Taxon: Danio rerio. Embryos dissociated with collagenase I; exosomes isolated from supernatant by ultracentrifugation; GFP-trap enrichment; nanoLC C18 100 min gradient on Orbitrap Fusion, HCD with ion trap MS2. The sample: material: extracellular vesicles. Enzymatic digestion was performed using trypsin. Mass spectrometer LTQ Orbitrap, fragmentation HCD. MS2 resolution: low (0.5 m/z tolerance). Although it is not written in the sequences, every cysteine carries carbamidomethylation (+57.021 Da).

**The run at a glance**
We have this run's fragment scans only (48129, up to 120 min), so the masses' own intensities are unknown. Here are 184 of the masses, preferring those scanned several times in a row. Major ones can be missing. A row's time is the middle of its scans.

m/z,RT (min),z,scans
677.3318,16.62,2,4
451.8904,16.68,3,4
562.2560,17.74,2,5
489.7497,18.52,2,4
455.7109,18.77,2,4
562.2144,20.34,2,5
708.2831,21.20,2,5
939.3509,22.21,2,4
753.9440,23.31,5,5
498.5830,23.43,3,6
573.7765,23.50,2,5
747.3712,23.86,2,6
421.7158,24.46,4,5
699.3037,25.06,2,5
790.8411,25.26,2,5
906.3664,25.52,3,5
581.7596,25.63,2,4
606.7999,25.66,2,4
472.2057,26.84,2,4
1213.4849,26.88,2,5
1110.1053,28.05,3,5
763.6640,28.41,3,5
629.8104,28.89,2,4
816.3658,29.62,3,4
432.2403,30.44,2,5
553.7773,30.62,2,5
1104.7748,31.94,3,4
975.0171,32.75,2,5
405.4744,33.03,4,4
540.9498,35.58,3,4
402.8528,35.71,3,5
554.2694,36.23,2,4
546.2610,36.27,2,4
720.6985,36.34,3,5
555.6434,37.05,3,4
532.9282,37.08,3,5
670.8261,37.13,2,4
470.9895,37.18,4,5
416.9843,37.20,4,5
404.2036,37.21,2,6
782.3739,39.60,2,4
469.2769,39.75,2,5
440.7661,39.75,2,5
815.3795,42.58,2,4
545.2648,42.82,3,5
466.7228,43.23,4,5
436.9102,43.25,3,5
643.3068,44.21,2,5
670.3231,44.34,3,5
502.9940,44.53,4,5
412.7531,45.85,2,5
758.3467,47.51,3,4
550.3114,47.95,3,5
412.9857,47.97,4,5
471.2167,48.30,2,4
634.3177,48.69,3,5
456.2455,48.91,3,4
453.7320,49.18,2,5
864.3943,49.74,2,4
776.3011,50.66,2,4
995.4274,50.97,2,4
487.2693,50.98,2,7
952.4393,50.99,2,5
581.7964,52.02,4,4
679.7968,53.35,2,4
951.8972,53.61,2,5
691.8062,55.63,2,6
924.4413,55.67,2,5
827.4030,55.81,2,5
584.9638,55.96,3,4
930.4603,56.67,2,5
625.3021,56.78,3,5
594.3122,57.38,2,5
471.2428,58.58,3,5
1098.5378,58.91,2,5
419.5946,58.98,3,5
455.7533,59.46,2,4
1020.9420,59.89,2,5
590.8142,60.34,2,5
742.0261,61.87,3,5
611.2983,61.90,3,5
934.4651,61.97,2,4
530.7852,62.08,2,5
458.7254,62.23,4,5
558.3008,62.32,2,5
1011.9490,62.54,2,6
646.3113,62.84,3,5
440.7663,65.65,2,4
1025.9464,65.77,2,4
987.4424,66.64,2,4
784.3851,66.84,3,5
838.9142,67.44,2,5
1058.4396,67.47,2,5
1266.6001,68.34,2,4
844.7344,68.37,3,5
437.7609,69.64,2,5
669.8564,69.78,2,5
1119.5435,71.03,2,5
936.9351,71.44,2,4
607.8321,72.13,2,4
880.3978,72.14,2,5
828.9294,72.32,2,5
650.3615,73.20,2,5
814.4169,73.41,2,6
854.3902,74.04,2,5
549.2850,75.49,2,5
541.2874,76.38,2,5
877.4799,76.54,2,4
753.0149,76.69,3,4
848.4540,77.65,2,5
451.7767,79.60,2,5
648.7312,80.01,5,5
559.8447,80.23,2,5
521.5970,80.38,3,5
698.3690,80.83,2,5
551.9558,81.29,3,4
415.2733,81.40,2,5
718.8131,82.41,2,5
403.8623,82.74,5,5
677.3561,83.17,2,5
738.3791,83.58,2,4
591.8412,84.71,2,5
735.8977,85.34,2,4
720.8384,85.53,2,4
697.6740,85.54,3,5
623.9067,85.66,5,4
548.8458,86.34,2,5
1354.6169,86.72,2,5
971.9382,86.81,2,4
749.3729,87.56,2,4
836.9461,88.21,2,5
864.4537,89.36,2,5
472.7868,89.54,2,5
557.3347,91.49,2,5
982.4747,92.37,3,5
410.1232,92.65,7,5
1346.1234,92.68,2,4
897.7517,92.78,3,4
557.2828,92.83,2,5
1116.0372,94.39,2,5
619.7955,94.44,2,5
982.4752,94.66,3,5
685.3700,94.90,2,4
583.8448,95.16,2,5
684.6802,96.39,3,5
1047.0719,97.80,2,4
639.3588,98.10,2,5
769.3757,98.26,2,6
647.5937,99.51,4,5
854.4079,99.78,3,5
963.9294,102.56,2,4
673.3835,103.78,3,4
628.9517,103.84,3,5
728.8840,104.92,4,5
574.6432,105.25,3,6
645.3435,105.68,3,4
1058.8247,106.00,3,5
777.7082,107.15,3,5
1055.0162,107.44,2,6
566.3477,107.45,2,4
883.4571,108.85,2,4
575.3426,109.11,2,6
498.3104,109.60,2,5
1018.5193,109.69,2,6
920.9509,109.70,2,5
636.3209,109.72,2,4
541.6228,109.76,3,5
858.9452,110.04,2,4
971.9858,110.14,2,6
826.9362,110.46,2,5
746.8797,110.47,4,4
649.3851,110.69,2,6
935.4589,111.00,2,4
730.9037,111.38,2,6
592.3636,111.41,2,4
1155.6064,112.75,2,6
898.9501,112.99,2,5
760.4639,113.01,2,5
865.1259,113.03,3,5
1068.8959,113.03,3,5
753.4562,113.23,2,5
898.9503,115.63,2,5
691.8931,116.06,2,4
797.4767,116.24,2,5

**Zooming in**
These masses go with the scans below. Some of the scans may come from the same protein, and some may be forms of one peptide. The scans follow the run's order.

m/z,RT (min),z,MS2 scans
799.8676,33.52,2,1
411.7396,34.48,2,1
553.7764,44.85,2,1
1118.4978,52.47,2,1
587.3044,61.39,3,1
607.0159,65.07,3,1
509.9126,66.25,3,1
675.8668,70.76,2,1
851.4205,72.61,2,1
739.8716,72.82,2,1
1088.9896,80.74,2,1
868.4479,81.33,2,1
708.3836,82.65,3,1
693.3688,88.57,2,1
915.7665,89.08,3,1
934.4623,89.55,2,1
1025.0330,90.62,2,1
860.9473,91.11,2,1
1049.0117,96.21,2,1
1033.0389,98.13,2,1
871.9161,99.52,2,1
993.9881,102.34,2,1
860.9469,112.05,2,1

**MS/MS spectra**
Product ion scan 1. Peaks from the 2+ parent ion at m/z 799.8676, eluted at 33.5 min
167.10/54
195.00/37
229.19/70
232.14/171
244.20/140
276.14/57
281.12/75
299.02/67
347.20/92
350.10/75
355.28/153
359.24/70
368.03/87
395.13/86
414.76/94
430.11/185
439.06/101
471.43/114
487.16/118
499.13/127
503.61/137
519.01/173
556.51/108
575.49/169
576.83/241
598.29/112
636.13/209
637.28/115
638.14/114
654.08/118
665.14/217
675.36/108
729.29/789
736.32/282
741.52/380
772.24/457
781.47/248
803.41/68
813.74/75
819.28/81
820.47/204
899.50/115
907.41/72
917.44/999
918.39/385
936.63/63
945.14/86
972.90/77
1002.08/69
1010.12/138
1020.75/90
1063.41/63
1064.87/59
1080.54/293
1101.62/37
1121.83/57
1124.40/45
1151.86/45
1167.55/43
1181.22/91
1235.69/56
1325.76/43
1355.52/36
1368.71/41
Shortlist:
* ACDATYPPGPPNNPK, near certain, 99%
From: Titin isoform X1 (ttn.2, A0AC58GHF7)
Fragment ions:
  244.20 y_2
  820.47 y_8
  917.44 y_9
  1080.54 y_10
  232.14 b_2
  347.20 b_3
  1355.52 b_13
  803.41 y_8-NH3
  899.50 y_9-H2O
  1235.69 y_12-NH3
  675.36 y_13-H2O(2+)
  918.39 y_9 isotope

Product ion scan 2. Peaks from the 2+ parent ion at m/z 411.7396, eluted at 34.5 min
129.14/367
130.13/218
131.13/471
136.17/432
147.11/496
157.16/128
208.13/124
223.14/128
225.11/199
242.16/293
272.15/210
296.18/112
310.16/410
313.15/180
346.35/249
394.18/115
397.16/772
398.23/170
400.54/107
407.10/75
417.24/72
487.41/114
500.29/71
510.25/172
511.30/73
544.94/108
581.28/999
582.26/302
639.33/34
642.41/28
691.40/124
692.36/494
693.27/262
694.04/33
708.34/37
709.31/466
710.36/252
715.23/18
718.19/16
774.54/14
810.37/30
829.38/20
Shortlist:
* IQAISYK, near certain, 99%
From: Titin isoform X1 (ttn.2, A0AC58GHF7)
Fragment ions:
  147.11 y_1
  310.16 y_2
  397.16 y_3
  510.25 y_4
  581.28 y_5
  709.31 y_6
  242.16 b_2
  313.15 b_3
  129.14 y_1-H2O
  691.40 y_6-H2O
  692.36 y_6-NH3
  346.35 y_6-H2O(2+)
  225.11 b_2-NH3
  296.18 b_3-NH3
  136.17 imm(Y)
  398.23 y_3 isotope
  511.30 y_4 isotope
  582.26 y_5 isotope
  693.27 y_6-NH3 isotope
  710.36 y_6 isotope

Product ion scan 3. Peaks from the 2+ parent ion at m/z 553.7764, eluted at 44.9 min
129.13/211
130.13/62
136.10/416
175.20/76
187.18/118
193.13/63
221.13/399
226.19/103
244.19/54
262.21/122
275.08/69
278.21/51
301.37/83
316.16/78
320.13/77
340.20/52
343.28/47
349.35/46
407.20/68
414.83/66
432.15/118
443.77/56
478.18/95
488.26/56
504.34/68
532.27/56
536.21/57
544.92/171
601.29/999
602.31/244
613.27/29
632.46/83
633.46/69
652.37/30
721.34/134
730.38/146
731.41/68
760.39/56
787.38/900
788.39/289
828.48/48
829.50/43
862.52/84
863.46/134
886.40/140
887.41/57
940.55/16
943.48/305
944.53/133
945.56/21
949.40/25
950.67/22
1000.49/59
Shortlist:
* YGVGEPLESR, near certain, 99%
From: Titin isoform X1 (ttn.2, A0AC58GHF7)
Fragment ions:
  175.20 y_1
  262.21 y_2
  504.34 y_4
  601.29 y_5
  301.37 y_5(2+)
  730.38 y_6
  787.38 y_7
  886.40 y_8
  443.77 y_8(2+)
  943.48 y_9
  221.13 b_2
  320.13 b_3
  244.19 y_2-H2O
  488.26 b_5-H2O
  193.13 a_2
  478.18 a_5
  544.92 precursor-H2O(2+)
  602.31 y_5 isotope
  731.41 y_6 isotope
  788.39 y_7 isotope
  887.41 y_8 isotope
  944.53 y_9 isotope

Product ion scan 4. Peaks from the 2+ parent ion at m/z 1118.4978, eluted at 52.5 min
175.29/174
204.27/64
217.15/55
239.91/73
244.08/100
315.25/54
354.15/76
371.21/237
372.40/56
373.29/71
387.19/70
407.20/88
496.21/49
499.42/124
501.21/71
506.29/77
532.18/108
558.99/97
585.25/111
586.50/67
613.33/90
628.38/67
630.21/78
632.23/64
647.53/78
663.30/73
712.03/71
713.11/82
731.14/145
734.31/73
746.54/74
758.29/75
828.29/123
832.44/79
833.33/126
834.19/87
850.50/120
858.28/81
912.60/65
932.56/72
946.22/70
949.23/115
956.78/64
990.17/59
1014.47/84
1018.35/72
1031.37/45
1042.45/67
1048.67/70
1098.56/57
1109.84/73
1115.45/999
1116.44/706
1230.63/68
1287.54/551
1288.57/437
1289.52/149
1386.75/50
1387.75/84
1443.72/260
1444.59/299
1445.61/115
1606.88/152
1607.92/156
Shortlist:
* VSAENEYGVGDPCETEQPVR, near certain, 99%
From: Titin isoform X1 (ttn.2, A0AC58GHF7)
Fragment ions:
  175.29 y_1
  371.21 y_3
  499.42 y_4
  628.38 y_5
  858.28 y_7
  1018.35 y_8
  1115.45 y_9
  1230.63 y_10
  1287.54 y_11
  1386.75 y_12
  1443.72 y_13
  1606.88 y_14
  990.17 y_17(2+)
  387.19 b_4
  501.21 b_5
  630.21 b_6
  850.50 b_8
  949.23 b_9
  354.15 y_3-NH3
  1098.56 y_9-NH3
  613.33 b_6-NH3
  832.44 b_8-H2O
  833.33 b_8-NH3
  932.56 b_9-NH3
  372.40 y_3 isotope
  834.19 b_8-NH3 isotope
  1116.44 y_9 isotope
  1288.57 y_11 isotope
  1607.92 y_14 isotope

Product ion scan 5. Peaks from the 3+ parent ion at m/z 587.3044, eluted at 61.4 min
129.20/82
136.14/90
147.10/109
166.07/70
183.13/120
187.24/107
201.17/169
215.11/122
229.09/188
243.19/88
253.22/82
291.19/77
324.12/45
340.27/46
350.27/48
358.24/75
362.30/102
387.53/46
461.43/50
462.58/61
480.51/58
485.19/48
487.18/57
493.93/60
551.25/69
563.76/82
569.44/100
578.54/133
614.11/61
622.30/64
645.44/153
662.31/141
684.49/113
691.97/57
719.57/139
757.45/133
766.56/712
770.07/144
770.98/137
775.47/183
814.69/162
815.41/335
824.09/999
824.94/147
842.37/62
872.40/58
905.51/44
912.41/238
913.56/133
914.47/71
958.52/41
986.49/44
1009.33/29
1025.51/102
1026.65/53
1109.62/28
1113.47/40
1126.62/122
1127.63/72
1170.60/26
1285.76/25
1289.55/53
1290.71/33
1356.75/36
Shortlist:
* IDGGQYTLHLSNVAGSK, near certain, 99%
From: Titin isoform X1 (ttn.2, A0AC58GHF7)
Fragment ions:
  147.10 y_1
  291.19 y_3
  362.30 y_4
  662.31 y_7
  775.47 y_8
  912.41 y_9
  1025.51 y_10
  1126.62 y_11
  563.76 y_11(2+)
  1289.55 y_12
  645.44 y_12(2+)
  766.56 y_15(2+)
  824.09 y_16(2+)
  229.09 b_2
  1109.62 y_11-NH3
  201.17 a_2
  757.45 y_8-H2O or y_15-H2O(2+)
  136.14 imm(Y)
  913.56 y_9 isotope
  1026.65 y_10 isotope
  1127.63 y_11 isotope
  1290.71 y_12 isotope

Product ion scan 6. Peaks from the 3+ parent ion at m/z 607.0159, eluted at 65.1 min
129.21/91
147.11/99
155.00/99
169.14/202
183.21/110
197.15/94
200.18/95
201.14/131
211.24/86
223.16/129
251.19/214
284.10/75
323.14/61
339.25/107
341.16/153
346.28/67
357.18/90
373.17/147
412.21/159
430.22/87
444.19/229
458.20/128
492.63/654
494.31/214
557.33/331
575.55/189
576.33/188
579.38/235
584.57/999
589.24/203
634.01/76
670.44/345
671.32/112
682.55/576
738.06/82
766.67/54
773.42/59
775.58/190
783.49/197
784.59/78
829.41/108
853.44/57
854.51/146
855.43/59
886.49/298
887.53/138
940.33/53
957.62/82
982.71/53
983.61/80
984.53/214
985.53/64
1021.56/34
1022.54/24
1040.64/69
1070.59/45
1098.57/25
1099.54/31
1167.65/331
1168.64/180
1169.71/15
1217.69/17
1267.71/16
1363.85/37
Shortlist:
* LGVGEPVPIQGSVKPVDK, near certain, 98%
From: Titin isoform X1 (ttn.2, A0AC58GHF7)
Fragment ions:
  147.11 y_1
  458.20 y_4
  829.41 y_8
  957.62 y_9
  1070.59 y_10
  1167.65 y_11
  584.57 y_11(2+)
  634.01 y_12(2+)
  1363.85 y_13
  682.55 y_13(2+)
  775.58 y_15(2+)
  853.44 y_17(2+)
  129.21 y_1-H2O
  575.55 y_11-H2O(2+)
  738.06 y_14-H2O(2+)
  766.67 y_15-H2O(2+)
  492.63 y_14-H2O(3+) or y_14-NH3(3+)
  1168.64 y_11 isotope

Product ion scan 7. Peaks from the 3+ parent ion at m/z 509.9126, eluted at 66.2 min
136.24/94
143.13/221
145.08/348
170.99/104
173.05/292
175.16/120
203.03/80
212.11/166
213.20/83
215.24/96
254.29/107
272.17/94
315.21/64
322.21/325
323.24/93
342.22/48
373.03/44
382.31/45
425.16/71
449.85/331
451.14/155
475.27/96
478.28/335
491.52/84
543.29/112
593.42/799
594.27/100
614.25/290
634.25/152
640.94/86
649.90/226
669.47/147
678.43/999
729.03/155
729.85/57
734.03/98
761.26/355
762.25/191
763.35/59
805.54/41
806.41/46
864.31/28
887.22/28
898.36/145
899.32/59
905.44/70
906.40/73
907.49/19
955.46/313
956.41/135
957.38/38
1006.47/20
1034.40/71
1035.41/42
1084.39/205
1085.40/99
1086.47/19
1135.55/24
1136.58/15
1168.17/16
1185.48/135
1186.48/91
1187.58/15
Shortlist:
* ATGLTEGHFYEFR, near certain, 99%
From: Titin isoform X1 (ttn.2, A0AC58GHF7)
Fragment ions:
  175.16 y_1
  322.21 y_2
  451.14 y_3
  614.25 y_4
  761.26 y_5
  898.36 y_6
  449.85 y_6(2+)
  955.46 y_7
  478.28 y_7(2+)
  1084.39 y_8
  1185.48 y_9
  593.42 y_9(2+)
  649.90 y_10(2+)
  678.43 y_11(2+)
  729.03 y_12(2+)
  173.05 b_2
  640.94 y_10-H2O(2+)
  669.47 y_11-H2O(2+)
  212.11 b_3-H2O
  145.08 a_2
  315.21 a_4
  762.25 y_5 isotope
  899.32 y_6 isotope
  956.41 y_7 isotope
  1085.40 y_8 isotope
  1186.48 y_9 isotope

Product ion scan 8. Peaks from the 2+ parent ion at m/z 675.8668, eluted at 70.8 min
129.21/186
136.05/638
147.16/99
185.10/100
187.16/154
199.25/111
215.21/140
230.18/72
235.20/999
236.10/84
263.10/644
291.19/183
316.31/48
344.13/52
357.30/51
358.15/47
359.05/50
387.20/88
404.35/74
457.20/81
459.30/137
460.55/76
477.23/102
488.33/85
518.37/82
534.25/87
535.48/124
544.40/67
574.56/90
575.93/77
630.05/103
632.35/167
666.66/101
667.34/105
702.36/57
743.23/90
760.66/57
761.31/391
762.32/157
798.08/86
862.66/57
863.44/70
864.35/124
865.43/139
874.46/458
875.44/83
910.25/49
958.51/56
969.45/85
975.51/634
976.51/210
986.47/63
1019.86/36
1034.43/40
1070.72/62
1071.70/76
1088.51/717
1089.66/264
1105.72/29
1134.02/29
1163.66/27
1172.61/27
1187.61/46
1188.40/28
Shortlist:
* YVLTLENNIGSK, near certain, 99%
From: Titin isoform X1 (ttn.2, A0AC58GHF7)
Fragment ions:
  147.16 y_1
  291.19 y_3
  404.35 y_4
  518.37 y_5
  632.35 y_6
  761.31 y_7
  874.46 y_8
  975.51 y_9
  488.33 y_9(2+)
  1088.51 y_10
  263.10 b_2
  477.23 b_4
  387.20 y_4-NH3
  958.51 y_9-NH3
  459.30 b_4-H2O
  702.36 b_6-NH3
  235.20 a_2
  666.66 precursor-H2O(2+)
  762.32 y_7 isotope
  875.44 y_8 isotope
  976.51 y_9 isotope
  1089.66 y_10 isotope

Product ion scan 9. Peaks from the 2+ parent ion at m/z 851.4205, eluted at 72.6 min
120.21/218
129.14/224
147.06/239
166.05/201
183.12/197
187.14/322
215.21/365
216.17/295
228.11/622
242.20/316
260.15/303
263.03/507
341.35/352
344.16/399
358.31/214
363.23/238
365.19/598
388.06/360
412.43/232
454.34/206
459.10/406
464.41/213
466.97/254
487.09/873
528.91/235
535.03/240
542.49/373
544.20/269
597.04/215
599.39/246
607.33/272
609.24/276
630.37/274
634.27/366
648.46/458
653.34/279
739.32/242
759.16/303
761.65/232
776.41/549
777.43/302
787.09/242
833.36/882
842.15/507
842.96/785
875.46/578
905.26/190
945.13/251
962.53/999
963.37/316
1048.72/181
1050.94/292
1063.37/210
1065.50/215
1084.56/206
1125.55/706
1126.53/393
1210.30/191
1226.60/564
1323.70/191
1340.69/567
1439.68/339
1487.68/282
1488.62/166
Shortlist:
* LTFNTYSVQSGEDLK, near certain, 99%
From: Titin isoform X1 (ttn.2, A0AC58GHF7)
Fragment ions:
  147.06 y_1
  260.15 y_2
  648.46 y_6
  776.41 y_7
  875.46 y_8
  962.53 y_9
  1125.55 y_10
  1226.60 y_11
  1340.69 y_12
  1487.68 y_13
  215.21 b_2
  129.14 y_1-H2O
  242.20 y_2-H2O
  358.31 y_3-NH3
  544.20 y_5-NH3
  630.37 y_6-H2O
  1323.70 y_12-NH3
  344.16 b_3-H2O
  187.14 a_2
  842.15 precursor-H2O(2+)
  120.21 imm(F)
  777.43 y_7 isotope
  963.37 y_9 isotope
  1126.53 y_10 isotope
  1488.62 y_13 isotope

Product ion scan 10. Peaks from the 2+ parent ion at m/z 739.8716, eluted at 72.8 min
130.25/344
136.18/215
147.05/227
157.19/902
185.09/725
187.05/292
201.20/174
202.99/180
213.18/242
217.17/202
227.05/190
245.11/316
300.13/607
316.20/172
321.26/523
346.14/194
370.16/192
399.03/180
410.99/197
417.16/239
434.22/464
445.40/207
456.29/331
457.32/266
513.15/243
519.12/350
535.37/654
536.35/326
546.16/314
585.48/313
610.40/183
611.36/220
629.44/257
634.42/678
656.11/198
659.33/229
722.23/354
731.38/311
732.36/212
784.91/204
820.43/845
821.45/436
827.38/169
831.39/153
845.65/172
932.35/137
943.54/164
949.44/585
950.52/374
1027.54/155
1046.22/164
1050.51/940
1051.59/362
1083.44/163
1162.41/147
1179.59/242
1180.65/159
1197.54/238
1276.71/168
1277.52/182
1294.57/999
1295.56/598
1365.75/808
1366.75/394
Shortlist:
* IADETEWVTISSK, near certain, 99%
From: Titin isoform X1 (ttn.2, A0AC58GHF7)
Fragment ions:
  147.05 y_1
  321.26 y_3
  434.22 y_4
  535.37 y_5
  634.42 y_6
  820.43 y_7
  949.44 y_8
  1050.51 y_9
  1179.59 y_10
  1294.57 y_11
  1365.75 y_12
  185.09 b_2
  300.13 b_3
  659.33 b_6
  217.17 y_2-NH3
  417.16 y_4-NH3
  1277.52 y_11-NH3
  513.15 b_5-NH3
  827.38 b_7-H2O
  1027.54 b_9-H2O
  157.19 a_2
  821.45 y_7 isotope
  950.52 y_8 isotope
  1051.59 y_9 isotope
  1180.65 y_10 isotope
  1295.56 y_11 isotope
  1366.75 y_12 isotope

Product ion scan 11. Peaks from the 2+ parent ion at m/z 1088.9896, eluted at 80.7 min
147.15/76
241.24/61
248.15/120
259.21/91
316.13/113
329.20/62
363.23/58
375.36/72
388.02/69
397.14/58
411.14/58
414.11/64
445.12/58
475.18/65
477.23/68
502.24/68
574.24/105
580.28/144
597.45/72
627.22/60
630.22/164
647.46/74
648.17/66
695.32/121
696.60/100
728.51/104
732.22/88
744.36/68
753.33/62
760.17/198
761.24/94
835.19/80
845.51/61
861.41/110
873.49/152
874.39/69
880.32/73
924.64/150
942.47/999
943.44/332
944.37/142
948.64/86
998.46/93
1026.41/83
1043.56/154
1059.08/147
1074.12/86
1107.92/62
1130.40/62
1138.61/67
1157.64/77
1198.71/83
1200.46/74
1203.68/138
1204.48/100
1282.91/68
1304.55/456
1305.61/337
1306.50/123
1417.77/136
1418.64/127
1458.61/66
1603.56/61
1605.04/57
Shortlist:
* ADEEEWITCTPPTGLNDTK, near certain, 99%
From: Titin isoform X1 (ttn.2, A0AC58GHF7)
Fragment ions:
  147.15 y_1
  248.15 y_2
  363.23 y_3
  477.23 y_4
  647.46 y_6
  845.51 y_8
  942.47 y_9
  1043.56 y_10
  1203.68 y_11
  1304.55 y_12
  1417.77 y_13
  316.13 b_3
  445.12 b_4
  574.24 b_5
  760.17 b_6
  873.49 b_7
  732.22 a_6
  761.24 b_6 isotope
  874.39 b_7 isotope
  943.44 y_9 isotope
  1305.61 y_12 isotope
  1418.64 y_13 isotope

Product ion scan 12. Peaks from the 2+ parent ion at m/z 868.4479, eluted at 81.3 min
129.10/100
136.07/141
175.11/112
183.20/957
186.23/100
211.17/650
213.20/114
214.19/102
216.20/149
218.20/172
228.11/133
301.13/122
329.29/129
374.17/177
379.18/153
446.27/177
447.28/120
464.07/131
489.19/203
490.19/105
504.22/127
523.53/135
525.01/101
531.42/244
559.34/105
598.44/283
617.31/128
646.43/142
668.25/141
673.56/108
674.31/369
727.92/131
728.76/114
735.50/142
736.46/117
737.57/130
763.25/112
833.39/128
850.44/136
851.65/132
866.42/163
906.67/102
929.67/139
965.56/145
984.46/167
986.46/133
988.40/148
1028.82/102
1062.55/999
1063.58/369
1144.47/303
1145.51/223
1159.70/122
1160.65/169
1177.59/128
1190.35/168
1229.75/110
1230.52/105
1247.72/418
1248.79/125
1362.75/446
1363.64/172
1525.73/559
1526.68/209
Shortlist:
* PIYDGGAPVSGYIVEAK, near certain, 99%
From: Titin isoform X1 (ttn.2, A0AC58GHF7)
Fragment ions:
  218.20 y_2
  446.27 y_4
  559.34 y_5
  866.42 y_8
  965.56 y_9
  1062.55 y_10
  1247.72 y_13
  1362.75 y_14
  1525.73 y_15
  211.17 b_2
  374.17 b_3
  489.19 b_4
  674.31 b_7
  1177.59 b_12
  129.10 y_1-H2O
  183.20 a_2
  986.46 a_11
  136.07 imm(Y)
  1063.58 y_10 isotope
  1248.79 y_13 isotope
  1363.64 y_14 isotope
  1526.68 y_15 isotope

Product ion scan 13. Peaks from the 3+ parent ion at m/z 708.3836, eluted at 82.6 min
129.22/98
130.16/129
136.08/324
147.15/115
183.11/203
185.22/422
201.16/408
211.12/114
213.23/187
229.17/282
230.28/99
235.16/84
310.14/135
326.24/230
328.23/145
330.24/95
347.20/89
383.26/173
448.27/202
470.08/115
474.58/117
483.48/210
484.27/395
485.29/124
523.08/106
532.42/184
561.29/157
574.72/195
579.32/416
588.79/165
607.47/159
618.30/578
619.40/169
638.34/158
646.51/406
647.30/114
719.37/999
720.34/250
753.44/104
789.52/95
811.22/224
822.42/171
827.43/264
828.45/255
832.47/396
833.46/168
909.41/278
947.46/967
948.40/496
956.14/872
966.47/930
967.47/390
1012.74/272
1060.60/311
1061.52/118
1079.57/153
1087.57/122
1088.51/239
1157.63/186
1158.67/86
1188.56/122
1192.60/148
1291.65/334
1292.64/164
Shortlist:
* VLDRPGPSSGPLDITGLTAEK, near certain, 99%
From: Titin isoform X1 (ttn.2, A0AC58GHF7)
Fragment ions:
  147.15 y_1
  347.20 y_3
  448.27 y_4
  561.29 y_5
  618.30 y_6
  719.37 y_7
  832.47 y_8
  947.46 y_9
  1060.60 y_10
  1157.63 y_11
  579.32 y_11(2+)
  956.14 y_19(2+)
  1012.74 y_20(2+)
  213.23 b_2
  328.23 b_3
  484.27 b_4
  638.34 b_6
  822.42 b_8
  909.41 b_9
  966.47 b_10
  532.42 b_11(2+)
  588.79 b_12(2+)
  1291.65 b_13
  646.51 b_13(2+)
  753.44 b_15(2+)
  310.14 b_3-H2O
  185.22 a_2
  485.29 b_4 isotope
  619.40 y_6 isotope
  720.34 y_7 isotope
  833.46 y_8 isotope
  948.40 y_9 isotope
  967.47 b_10 isotope
  1061.52 y_10 isotope
  1158.67 y_11 isotope
  1292.64 b_13 isotope

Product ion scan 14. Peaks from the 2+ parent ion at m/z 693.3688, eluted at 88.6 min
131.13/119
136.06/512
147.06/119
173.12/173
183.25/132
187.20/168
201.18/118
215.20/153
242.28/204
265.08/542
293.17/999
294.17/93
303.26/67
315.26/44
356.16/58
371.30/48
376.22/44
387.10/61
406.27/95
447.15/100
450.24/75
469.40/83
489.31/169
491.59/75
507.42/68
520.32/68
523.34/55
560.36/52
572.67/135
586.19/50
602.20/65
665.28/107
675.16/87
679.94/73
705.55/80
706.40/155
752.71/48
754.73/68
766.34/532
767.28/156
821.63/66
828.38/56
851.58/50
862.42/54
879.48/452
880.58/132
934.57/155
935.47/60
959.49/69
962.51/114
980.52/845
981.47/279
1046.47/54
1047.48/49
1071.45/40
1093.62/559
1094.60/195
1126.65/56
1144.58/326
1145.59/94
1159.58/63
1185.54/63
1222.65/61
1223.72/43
Shortlist:
* YEITLTNTFGVK, near certain, 99%
From: Titin isoform X1 (ttn.2, A0AC58GHF7)
Fragment ions:
  147.06 y_1
  303.26 y_3
  450.24 y_4
  665.28 y_6
  766.34 y_7
  879.48 y_8
  980.52 y_9
  1093.62 y_10
  293.17 b_2
  406.27 b_3
  862.42 y_8-NH3
  962.51 y_9-H2O
  489.31 b_4-H2O
  602.20 b_5-H2O
  265.08 a_2
  767.28 y_7 isotope
  880.58 y_8 isotope
  981.47 y_9 isotope
  1094.60 y_10 isotope

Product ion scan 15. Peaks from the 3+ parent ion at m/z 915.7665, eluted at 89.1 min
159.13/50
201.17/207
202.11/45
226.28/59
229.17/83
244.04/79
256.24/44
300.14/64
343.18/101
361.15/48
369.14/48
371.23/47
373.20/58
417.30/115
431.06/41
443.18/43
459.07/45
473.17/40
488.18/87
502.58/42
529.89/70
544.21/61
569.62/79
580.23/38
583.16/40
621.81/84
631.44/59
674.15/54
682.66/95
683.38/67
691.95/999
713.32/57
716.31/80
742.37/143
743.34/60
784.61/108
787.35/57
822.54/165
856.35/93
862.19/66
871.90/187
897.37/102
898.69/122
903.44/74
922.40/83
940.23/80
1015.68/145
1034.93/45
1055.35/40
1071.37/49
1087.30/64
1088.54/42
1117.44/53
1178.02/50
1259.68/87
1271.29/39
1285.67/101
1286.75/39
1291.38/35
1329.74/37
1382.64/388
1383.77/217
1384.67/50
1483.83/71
Shortlist:
* DINEDEWTVCTPPTGVQATHFTVK, very likely, 90%
From: Titin isoform X1 (ttn.2, A0AC58GHF7)
Fragment ions:
  631.44 y_5
  1285.67 y_12
  1382.64 y_13
  691.95 y_13(2+)
  1483.83 y_14
  742.37 y_14(2+)
  822.54 y_15(2+)
  871.90 y_16(2+)
  922.40 y_17(2+)
  1015.68 y_18(2+)
  229.17 b_2
  343.18 b_3
  716.31 b_6
  201.17 a_2
  159.13 imm(W)
  1286.75 y_12 isotope
  1383.77 y_13 isotope

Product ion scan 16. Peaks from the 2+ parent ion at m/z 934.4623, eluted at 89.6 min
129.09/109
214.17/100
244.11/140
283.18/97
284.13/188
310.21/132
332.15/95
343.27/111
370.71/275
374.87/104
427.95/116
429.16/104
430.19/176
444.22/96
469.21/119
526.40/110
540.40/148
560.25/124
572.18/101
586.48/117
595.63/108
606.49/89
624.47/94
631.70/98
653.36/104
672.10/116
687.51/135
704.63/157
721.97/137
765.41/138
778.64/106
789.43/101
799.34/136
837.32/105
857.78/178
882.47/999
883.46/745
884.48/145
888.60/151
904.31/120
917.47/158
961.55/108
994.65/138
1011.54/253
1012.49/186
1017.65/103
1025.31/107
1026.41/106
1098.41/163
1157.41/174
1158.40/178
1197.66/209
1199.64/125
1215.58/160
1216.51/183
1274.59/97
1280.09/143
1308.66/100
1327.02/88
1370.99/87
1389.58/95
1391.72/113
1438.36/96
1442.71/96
Shortlist:
* DSVQLQWEPPQIDGGAK, very likely, 90%
From: Titin isoform X1 (ttn.2, A0AC58GHF7)
Fragment ions:
  332.15 y_4
  560.25 y_6
  882.47 y_9
  1011.54 y_10
  1197.66 y_11
  430.19 b_4
  1308.66 b_11
  129.09 y_1-H2O
  284.13 b_3-H2O
  653.36 b_6-H2O
  1012.49 y_10 isotope

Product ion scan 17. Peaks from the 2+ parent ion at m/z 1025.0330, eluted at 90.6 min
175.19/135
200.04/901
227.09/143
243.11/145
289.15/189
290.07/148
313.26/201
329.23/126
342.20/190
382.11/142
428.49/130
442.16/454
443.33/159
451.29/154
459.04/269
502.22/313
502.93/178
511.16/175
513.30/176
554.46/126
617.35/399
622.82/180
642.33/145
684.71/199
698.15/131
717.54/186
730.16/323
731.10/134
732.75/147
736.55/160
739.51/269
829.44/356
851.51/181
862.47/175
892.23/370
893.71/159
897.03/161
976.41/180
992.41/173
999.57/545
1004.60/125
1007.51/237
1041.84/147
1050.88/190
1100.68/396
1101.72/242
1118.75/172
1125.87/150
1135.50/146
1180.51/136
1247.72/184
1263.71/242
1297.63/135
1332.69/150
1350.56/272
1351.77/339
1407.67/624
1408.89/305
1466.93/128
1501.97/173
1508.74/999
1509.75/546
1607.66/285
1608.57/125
Shortlist:
* AQIEVTGSYTGLVIDNVNR, near certain, 99%
From: Titin isoform X1 (ttn.2, A0AC58GHF7)
Fragment ions:
  175.19 y_1
  289.15 y_2
  502.22 y_4
  617.35 y_5
  730.16 y_6
  829.44 y_7
  999.57 y_9
  1100.68 y_10
  1263.71 y_11
  1350.56 y_12
  1407.67 y_13
  1508.74 y_14
  1607.66 y_15
  200.04 b_2
  313.26 b_3
  442.16 b_4
  642.33 b_6
  1332.69 y_12-H2O
  513.30 a_5
  443.33 b_4 isotope
  731.10 y_6 isotope
  1101.72 y_10 isotope
  1509.75 y_14 isotope
  1608.57 y_15 isotope

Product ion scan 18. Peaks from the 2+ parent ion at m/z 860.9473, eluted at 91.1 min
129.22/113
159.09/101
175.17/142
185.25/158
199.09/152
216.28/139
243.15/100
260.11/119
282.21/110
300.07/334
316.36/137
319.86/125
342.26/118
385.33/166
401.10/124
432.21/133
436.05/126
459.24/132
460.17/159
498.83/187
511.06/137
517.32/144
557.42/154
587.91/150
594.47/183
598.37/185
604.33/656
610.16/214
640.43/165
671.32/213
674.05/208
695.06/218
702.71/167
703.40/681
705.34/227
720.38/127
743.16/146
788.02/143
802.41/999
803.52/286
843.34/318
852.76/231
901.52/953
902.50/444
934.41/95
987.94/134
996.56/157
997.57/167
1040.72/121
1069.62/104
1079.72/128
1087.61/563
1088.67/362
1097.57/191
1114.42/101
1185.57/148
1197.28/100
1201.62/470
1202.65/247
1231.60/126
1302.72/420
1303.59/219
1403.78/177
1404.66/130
Shortlist:
* DTTTTNWVVVSATVAR, near certain, 99%
From: Titin isoform X1 (ttn.2, A0AC58GHF7)
Fragment ions:
  175.17 y_1
  517.32 y_5
  604.33 y_6
  703.40 y_7
  802.41 y_8
  901.52 y_9
  1087.61 y_10
  1201.62 y_11
  1302.72 y_12
  1403.78 y_13
  1069.62 y_10-H2O
  199.09 b_2-H2O
  300.07 b_3-H2O
  401.10 b_4-H2O
  159.09 imm(W)
  803.52 y_8 isotope
  902.50 y_9 isotope
  1088.67 y_10 isotope
  1202.65 y_11 isotope
  1303.59 y_12 isotope
  1404.66 y_13 isotope

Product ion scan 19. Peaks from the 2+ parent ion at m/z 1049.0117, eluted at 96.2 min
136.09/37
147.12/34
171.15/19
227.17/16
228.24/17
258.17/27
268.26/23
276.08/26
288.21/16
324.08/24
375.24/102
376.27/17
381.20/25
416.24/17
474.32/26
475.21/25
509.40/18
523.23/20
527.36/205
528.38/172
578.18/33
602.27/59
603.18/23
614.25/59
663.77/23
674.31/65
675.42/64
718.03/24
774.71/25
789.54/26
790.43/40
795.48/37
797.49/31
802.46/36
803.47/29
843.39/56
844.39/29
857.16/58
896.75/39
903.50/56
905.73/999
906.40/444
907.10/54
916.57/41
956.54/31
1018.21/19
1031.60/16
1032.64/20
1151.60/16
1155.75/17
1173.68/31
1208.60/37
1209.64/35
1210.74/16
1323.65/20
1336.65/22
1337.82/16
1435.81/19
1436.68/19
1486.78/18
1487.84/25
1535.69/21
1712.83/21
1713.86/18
Shortlist:
* WTPPEYDGGSLVTGYVVEK, near certain, 99%
From: Titin isoform X1 (ttn.2, A0AC58GHF7)
Fragment ions:
  147.12 y_1
  276.08 y_2
  375.24 y_3
  474.32 y_4
  795.48 y_7
  1208.60 y_12
  1712.83 y_16
  857.16 y_16(2+)
  905.73 y_17(2+)
  258.17 y_2-H2O
  136.09 imm(Y)
  376.27 y_3 isotope
  1209.64 y_12 isotope
  1713.86 y_16 isotope

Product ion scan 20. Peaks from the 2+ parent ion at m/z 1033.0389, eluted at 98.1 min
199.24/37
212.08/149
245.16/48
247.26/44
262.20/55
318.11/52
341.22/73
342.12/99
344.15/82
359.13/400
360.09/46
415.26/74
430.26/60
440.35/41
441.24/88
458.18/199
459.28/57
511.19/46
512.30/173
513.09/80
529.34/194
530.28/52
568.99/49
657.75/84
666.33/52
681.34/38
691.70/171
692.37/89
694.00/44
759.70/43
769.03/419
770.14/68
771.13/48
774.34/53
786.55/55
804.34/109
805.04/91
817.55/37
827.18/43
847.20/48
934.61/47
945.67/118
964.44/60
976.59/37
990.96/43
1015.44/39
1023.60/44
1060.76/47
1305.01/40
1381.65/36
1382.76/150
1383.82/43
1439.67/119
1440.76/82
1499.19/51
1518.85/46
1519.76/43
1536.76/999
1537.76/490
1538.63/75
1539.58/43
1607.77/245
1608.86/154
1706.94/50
Shortlist:
* NPFVAPGPPQDLEITNISR, near certain, 99%
From: Titin isoform X1 (ttn.2, A0AC58GHF7)
Fragment ions:
  262.20 y_2
  945.67 y_8
  1382.76 y_12
  691.70 y_12(2+)
  1439.67 y_13
  1536.76 y_14
  769.03 y_14(2+)
  1607.77 y_15
  804.34 y_15(2+)
  1706.94 y_16
  212.08 b_2
  359.13 b_3
  458.18 b_4
  529.34 b_5
  245.16 y_2-NH3
  1518.85 y_14-H2O
  341.22 b_3-H2O
  342.12 b_3-NH3
  441.24 b_4-NH3
  511.19 b_5-H2O
  512.30 b_5-NH3
  666.33 b_7-NH3
  430.26 a_4
  360.09 b_3 isotope
  459.28 b_4 isotope
  530.28 b_5 isotope
  1383.82 y_12 isotope
  1440.76 y_13 isotope
  1537.76 y_14 isotope
  1608.86 y_15 isotope

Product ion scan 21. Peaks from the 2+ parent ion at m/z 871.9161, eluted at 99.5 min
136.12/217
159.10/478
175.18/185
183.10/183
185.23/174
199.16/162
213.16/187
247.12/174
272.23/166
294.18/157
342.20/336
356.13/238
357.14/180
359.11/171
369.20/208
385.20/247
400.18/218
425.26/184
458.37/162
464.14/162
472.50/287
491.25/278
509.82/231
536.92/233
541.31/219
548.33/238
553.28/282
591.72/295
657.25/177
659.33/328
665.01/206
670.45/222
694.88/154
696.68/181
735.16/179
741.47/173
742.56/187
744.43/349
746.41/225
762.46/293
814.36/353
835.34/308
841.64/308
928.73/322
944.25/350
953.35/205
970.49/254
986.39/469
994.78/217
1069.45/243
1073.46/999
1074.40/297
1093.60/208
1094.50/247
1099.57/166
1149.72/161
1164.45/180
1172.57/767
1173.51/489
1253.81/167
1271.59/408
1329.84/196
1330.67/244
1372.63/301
Shortlist:
* LAWTVVSGDCGATMFK, near certain, 99%
From: Titin isoform X1 (ttn.2, A0AC58GHF7)
Fragment ions:
  294.18 y_2
  425.26 y_3
  814.36 y_7
  986.39 y_9
  1073.46 y_10
  1172.57 y_11
  1271.59 y_12
  1372.63 y_13
  185.23 b_2
  670.45 b_6
  553.28 b_5-H2O
  159.10 imm(W)
  1074.40 y_10 isotope
  1173.51 y_11 isotope

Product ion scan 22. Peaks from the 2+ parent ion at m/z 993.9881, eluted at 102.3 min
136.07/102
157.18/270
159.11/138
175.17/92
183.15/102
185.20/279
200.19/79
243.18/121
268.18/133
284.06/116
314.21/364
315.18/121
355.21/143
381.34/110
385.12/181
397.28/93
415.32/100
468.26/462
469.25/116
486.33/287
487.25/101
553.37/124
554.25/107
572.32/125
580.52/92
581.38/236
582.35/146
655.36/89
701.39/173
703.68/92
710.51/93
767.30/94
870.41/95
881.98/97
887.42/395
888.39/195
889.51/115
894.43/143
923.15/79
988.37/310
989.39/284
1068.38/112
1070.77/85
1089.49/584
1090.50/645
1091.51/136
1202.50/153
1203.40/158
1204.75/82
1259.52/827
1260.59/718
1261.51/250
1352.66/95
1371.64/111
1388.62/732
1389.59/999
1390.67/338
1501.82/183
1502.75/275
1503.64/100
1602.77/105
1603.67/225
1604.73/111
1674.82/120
Shortlist:
* ALEATIEGLTTGEEYSFR, near certain, 99%
From: Titin isoform X1 (ttn.2, A0AC58GHF7)
Fragment ions:
  175.17 y_1
  572.32 y_4
  701.39 y_5
  887.42 y_7
  988.37 y_8
  1089.49 y_9
  1202.50 y_10
  1259.52 y_11
  1388.62 y_12
  1501.82 y_13
  1602.77 y_14
  185.20 b_2
  314.21 b_3
  385.12 b_4
  486.33 b_5
  1371.64 y_12-NH3
  468.26 b_5-H2O
  581.38 b_6-H2O
  710.51 b_7-H2O
  767.30 b_8-H2O
  157.18 a_2 or y_1-H2O
  870.41 y_7-NH3 or a_9
  136.07 imm(Y)
  469.25 b_5-H2O isotope
  487.25 b_5 isotope
  888.39 y_7 isotope
  1260.59 y_11 isotope

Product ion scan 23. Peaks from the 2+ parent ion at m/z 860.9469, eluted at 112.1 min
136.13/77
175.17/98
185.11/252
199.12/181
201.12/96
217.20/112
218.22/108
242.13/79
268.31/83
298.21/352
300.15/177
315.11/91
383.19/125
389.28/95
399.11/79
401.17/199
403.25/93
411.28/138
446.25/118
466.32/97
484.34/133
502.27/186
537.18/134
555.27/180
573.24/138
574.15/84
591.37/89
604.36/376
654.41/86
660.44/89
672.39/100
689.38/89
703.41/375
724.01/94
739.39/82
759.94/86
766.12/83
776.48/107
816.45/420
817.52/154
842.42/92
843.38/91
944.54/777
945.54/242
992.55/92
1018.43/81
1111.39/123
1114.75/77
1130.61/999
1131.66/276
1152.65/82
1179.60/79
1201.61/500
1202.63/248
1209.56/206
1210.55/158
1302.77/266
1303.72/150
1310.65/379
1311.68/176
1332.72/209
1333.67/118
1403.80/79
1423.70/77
Shortlist:
* DTTTTAWQIVSATVAR, near certain, 99%
From: Titin isoform X1 (ttn.2, A0AC58GHF7)
Fragment ions:
  175.17 y_1
  446.25 y_4
  604.36 y_6
  703.41 y_7
  816.45 y_8
  944.54 y_9
  1130.61 y_10
  1201.61 y_11
  1302.77 y_12
  1403.80 y_13
  217.20 b_2
  591.37 b_6
  1018.43 b_9
  199.12 b_2-H2O
  300.15 b_3-H2O
  401.17 b_4-H2O
  502.27 b_5-H2O
  573.24 b_6-H2O
  817.52 y_8 isotope
  945.54 y_9 isotope
  1131.66 y_10 isotope
  1202.63 y_11 isotope
  1303.72 y_12 isotope

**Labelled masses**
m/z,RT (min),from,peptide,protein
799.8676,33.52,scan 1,ACDATYPPGPPNNPK,ttn.2
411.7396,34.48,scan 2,IQAISYK,ttn.2
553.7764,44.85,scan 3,YGVGEPLESR,ttn.2
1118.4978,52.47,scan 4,VSAENEYGVGDPCETEQPVR,ttn.2
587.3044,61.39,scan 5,IDGGQYTLHLSNVAGSK,ttn.2
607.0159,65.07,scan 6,LGVGEPVPIQGSVKPVDK,ttn.2
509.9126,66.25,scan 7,ATGLTEGHFYEFR,ttn.2
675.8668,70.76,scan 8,YVLTLENNIGSK,ttn.2
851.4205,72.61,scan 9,LTFNTYSVQSGEDLK,ttn.2
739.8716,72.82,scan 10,IADETEWVTISSK,ttn.2
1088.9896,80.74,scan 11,ADEEEWITCTPPTGLNDTK,ttn.2
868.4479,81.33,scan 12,PIYDGGAPVSGYIVEAK,ttn.2
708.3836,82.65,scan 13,VLDRPGPSSGPLDITGLTAEK,ttn.2
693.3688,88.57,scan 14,YEITLTNTFGVK,ttn.2
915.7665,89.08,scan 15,DINEDEWTVCTPPTGVQATHFTVK,ttn.2
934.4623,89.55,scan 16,DSVQLQWEPPQIDGGAK,ttn.2
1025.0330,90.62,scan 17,AQIEVTGSYTGLVIDNVNR,ttn.2
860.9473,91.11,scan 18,DTTTTNWVVVSATVAR,ttn.2
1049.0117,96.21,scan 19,WTPPEYDGGSLVTGYVVEK,ttn.2
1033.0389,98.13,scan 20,NPFVAPGPPQDLEITNISR,ttn.2
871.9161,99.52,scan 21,LAWTVVSGDCGATMFK,ttn.2
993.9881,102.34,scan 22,ALEATIEGLTTGEEYSFR,ttn.2
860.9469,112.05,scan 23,DTTTTAWQIVSATVAR,ttn.2

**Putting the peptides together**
- Scans 1, 2, 3, 4, 5, 6, 7, 8, 9, 10, 11, 12, 13, 14, 15, 16, 17, 18, 19, 20, 21, 22 and 23: 23 peptides of Titin isoform X1 (ttn.2, A0AC58GHF7). These scans cover residues 22062-22077, 22239-22257, 22389-22405, 22462-22477, 22497-22506, 22512-22530, 22659-22677, 22699-22716, 23014-23028, 23554-23560, 23661-23673, 23694-23708, 23724-23764, 23850-23868, 23874-23885, 23911-23927, 24048-24065, 24163-24174, 24226-24241, 24577-24597, 25905-25917 and 26137-26156 of its 31820 residues.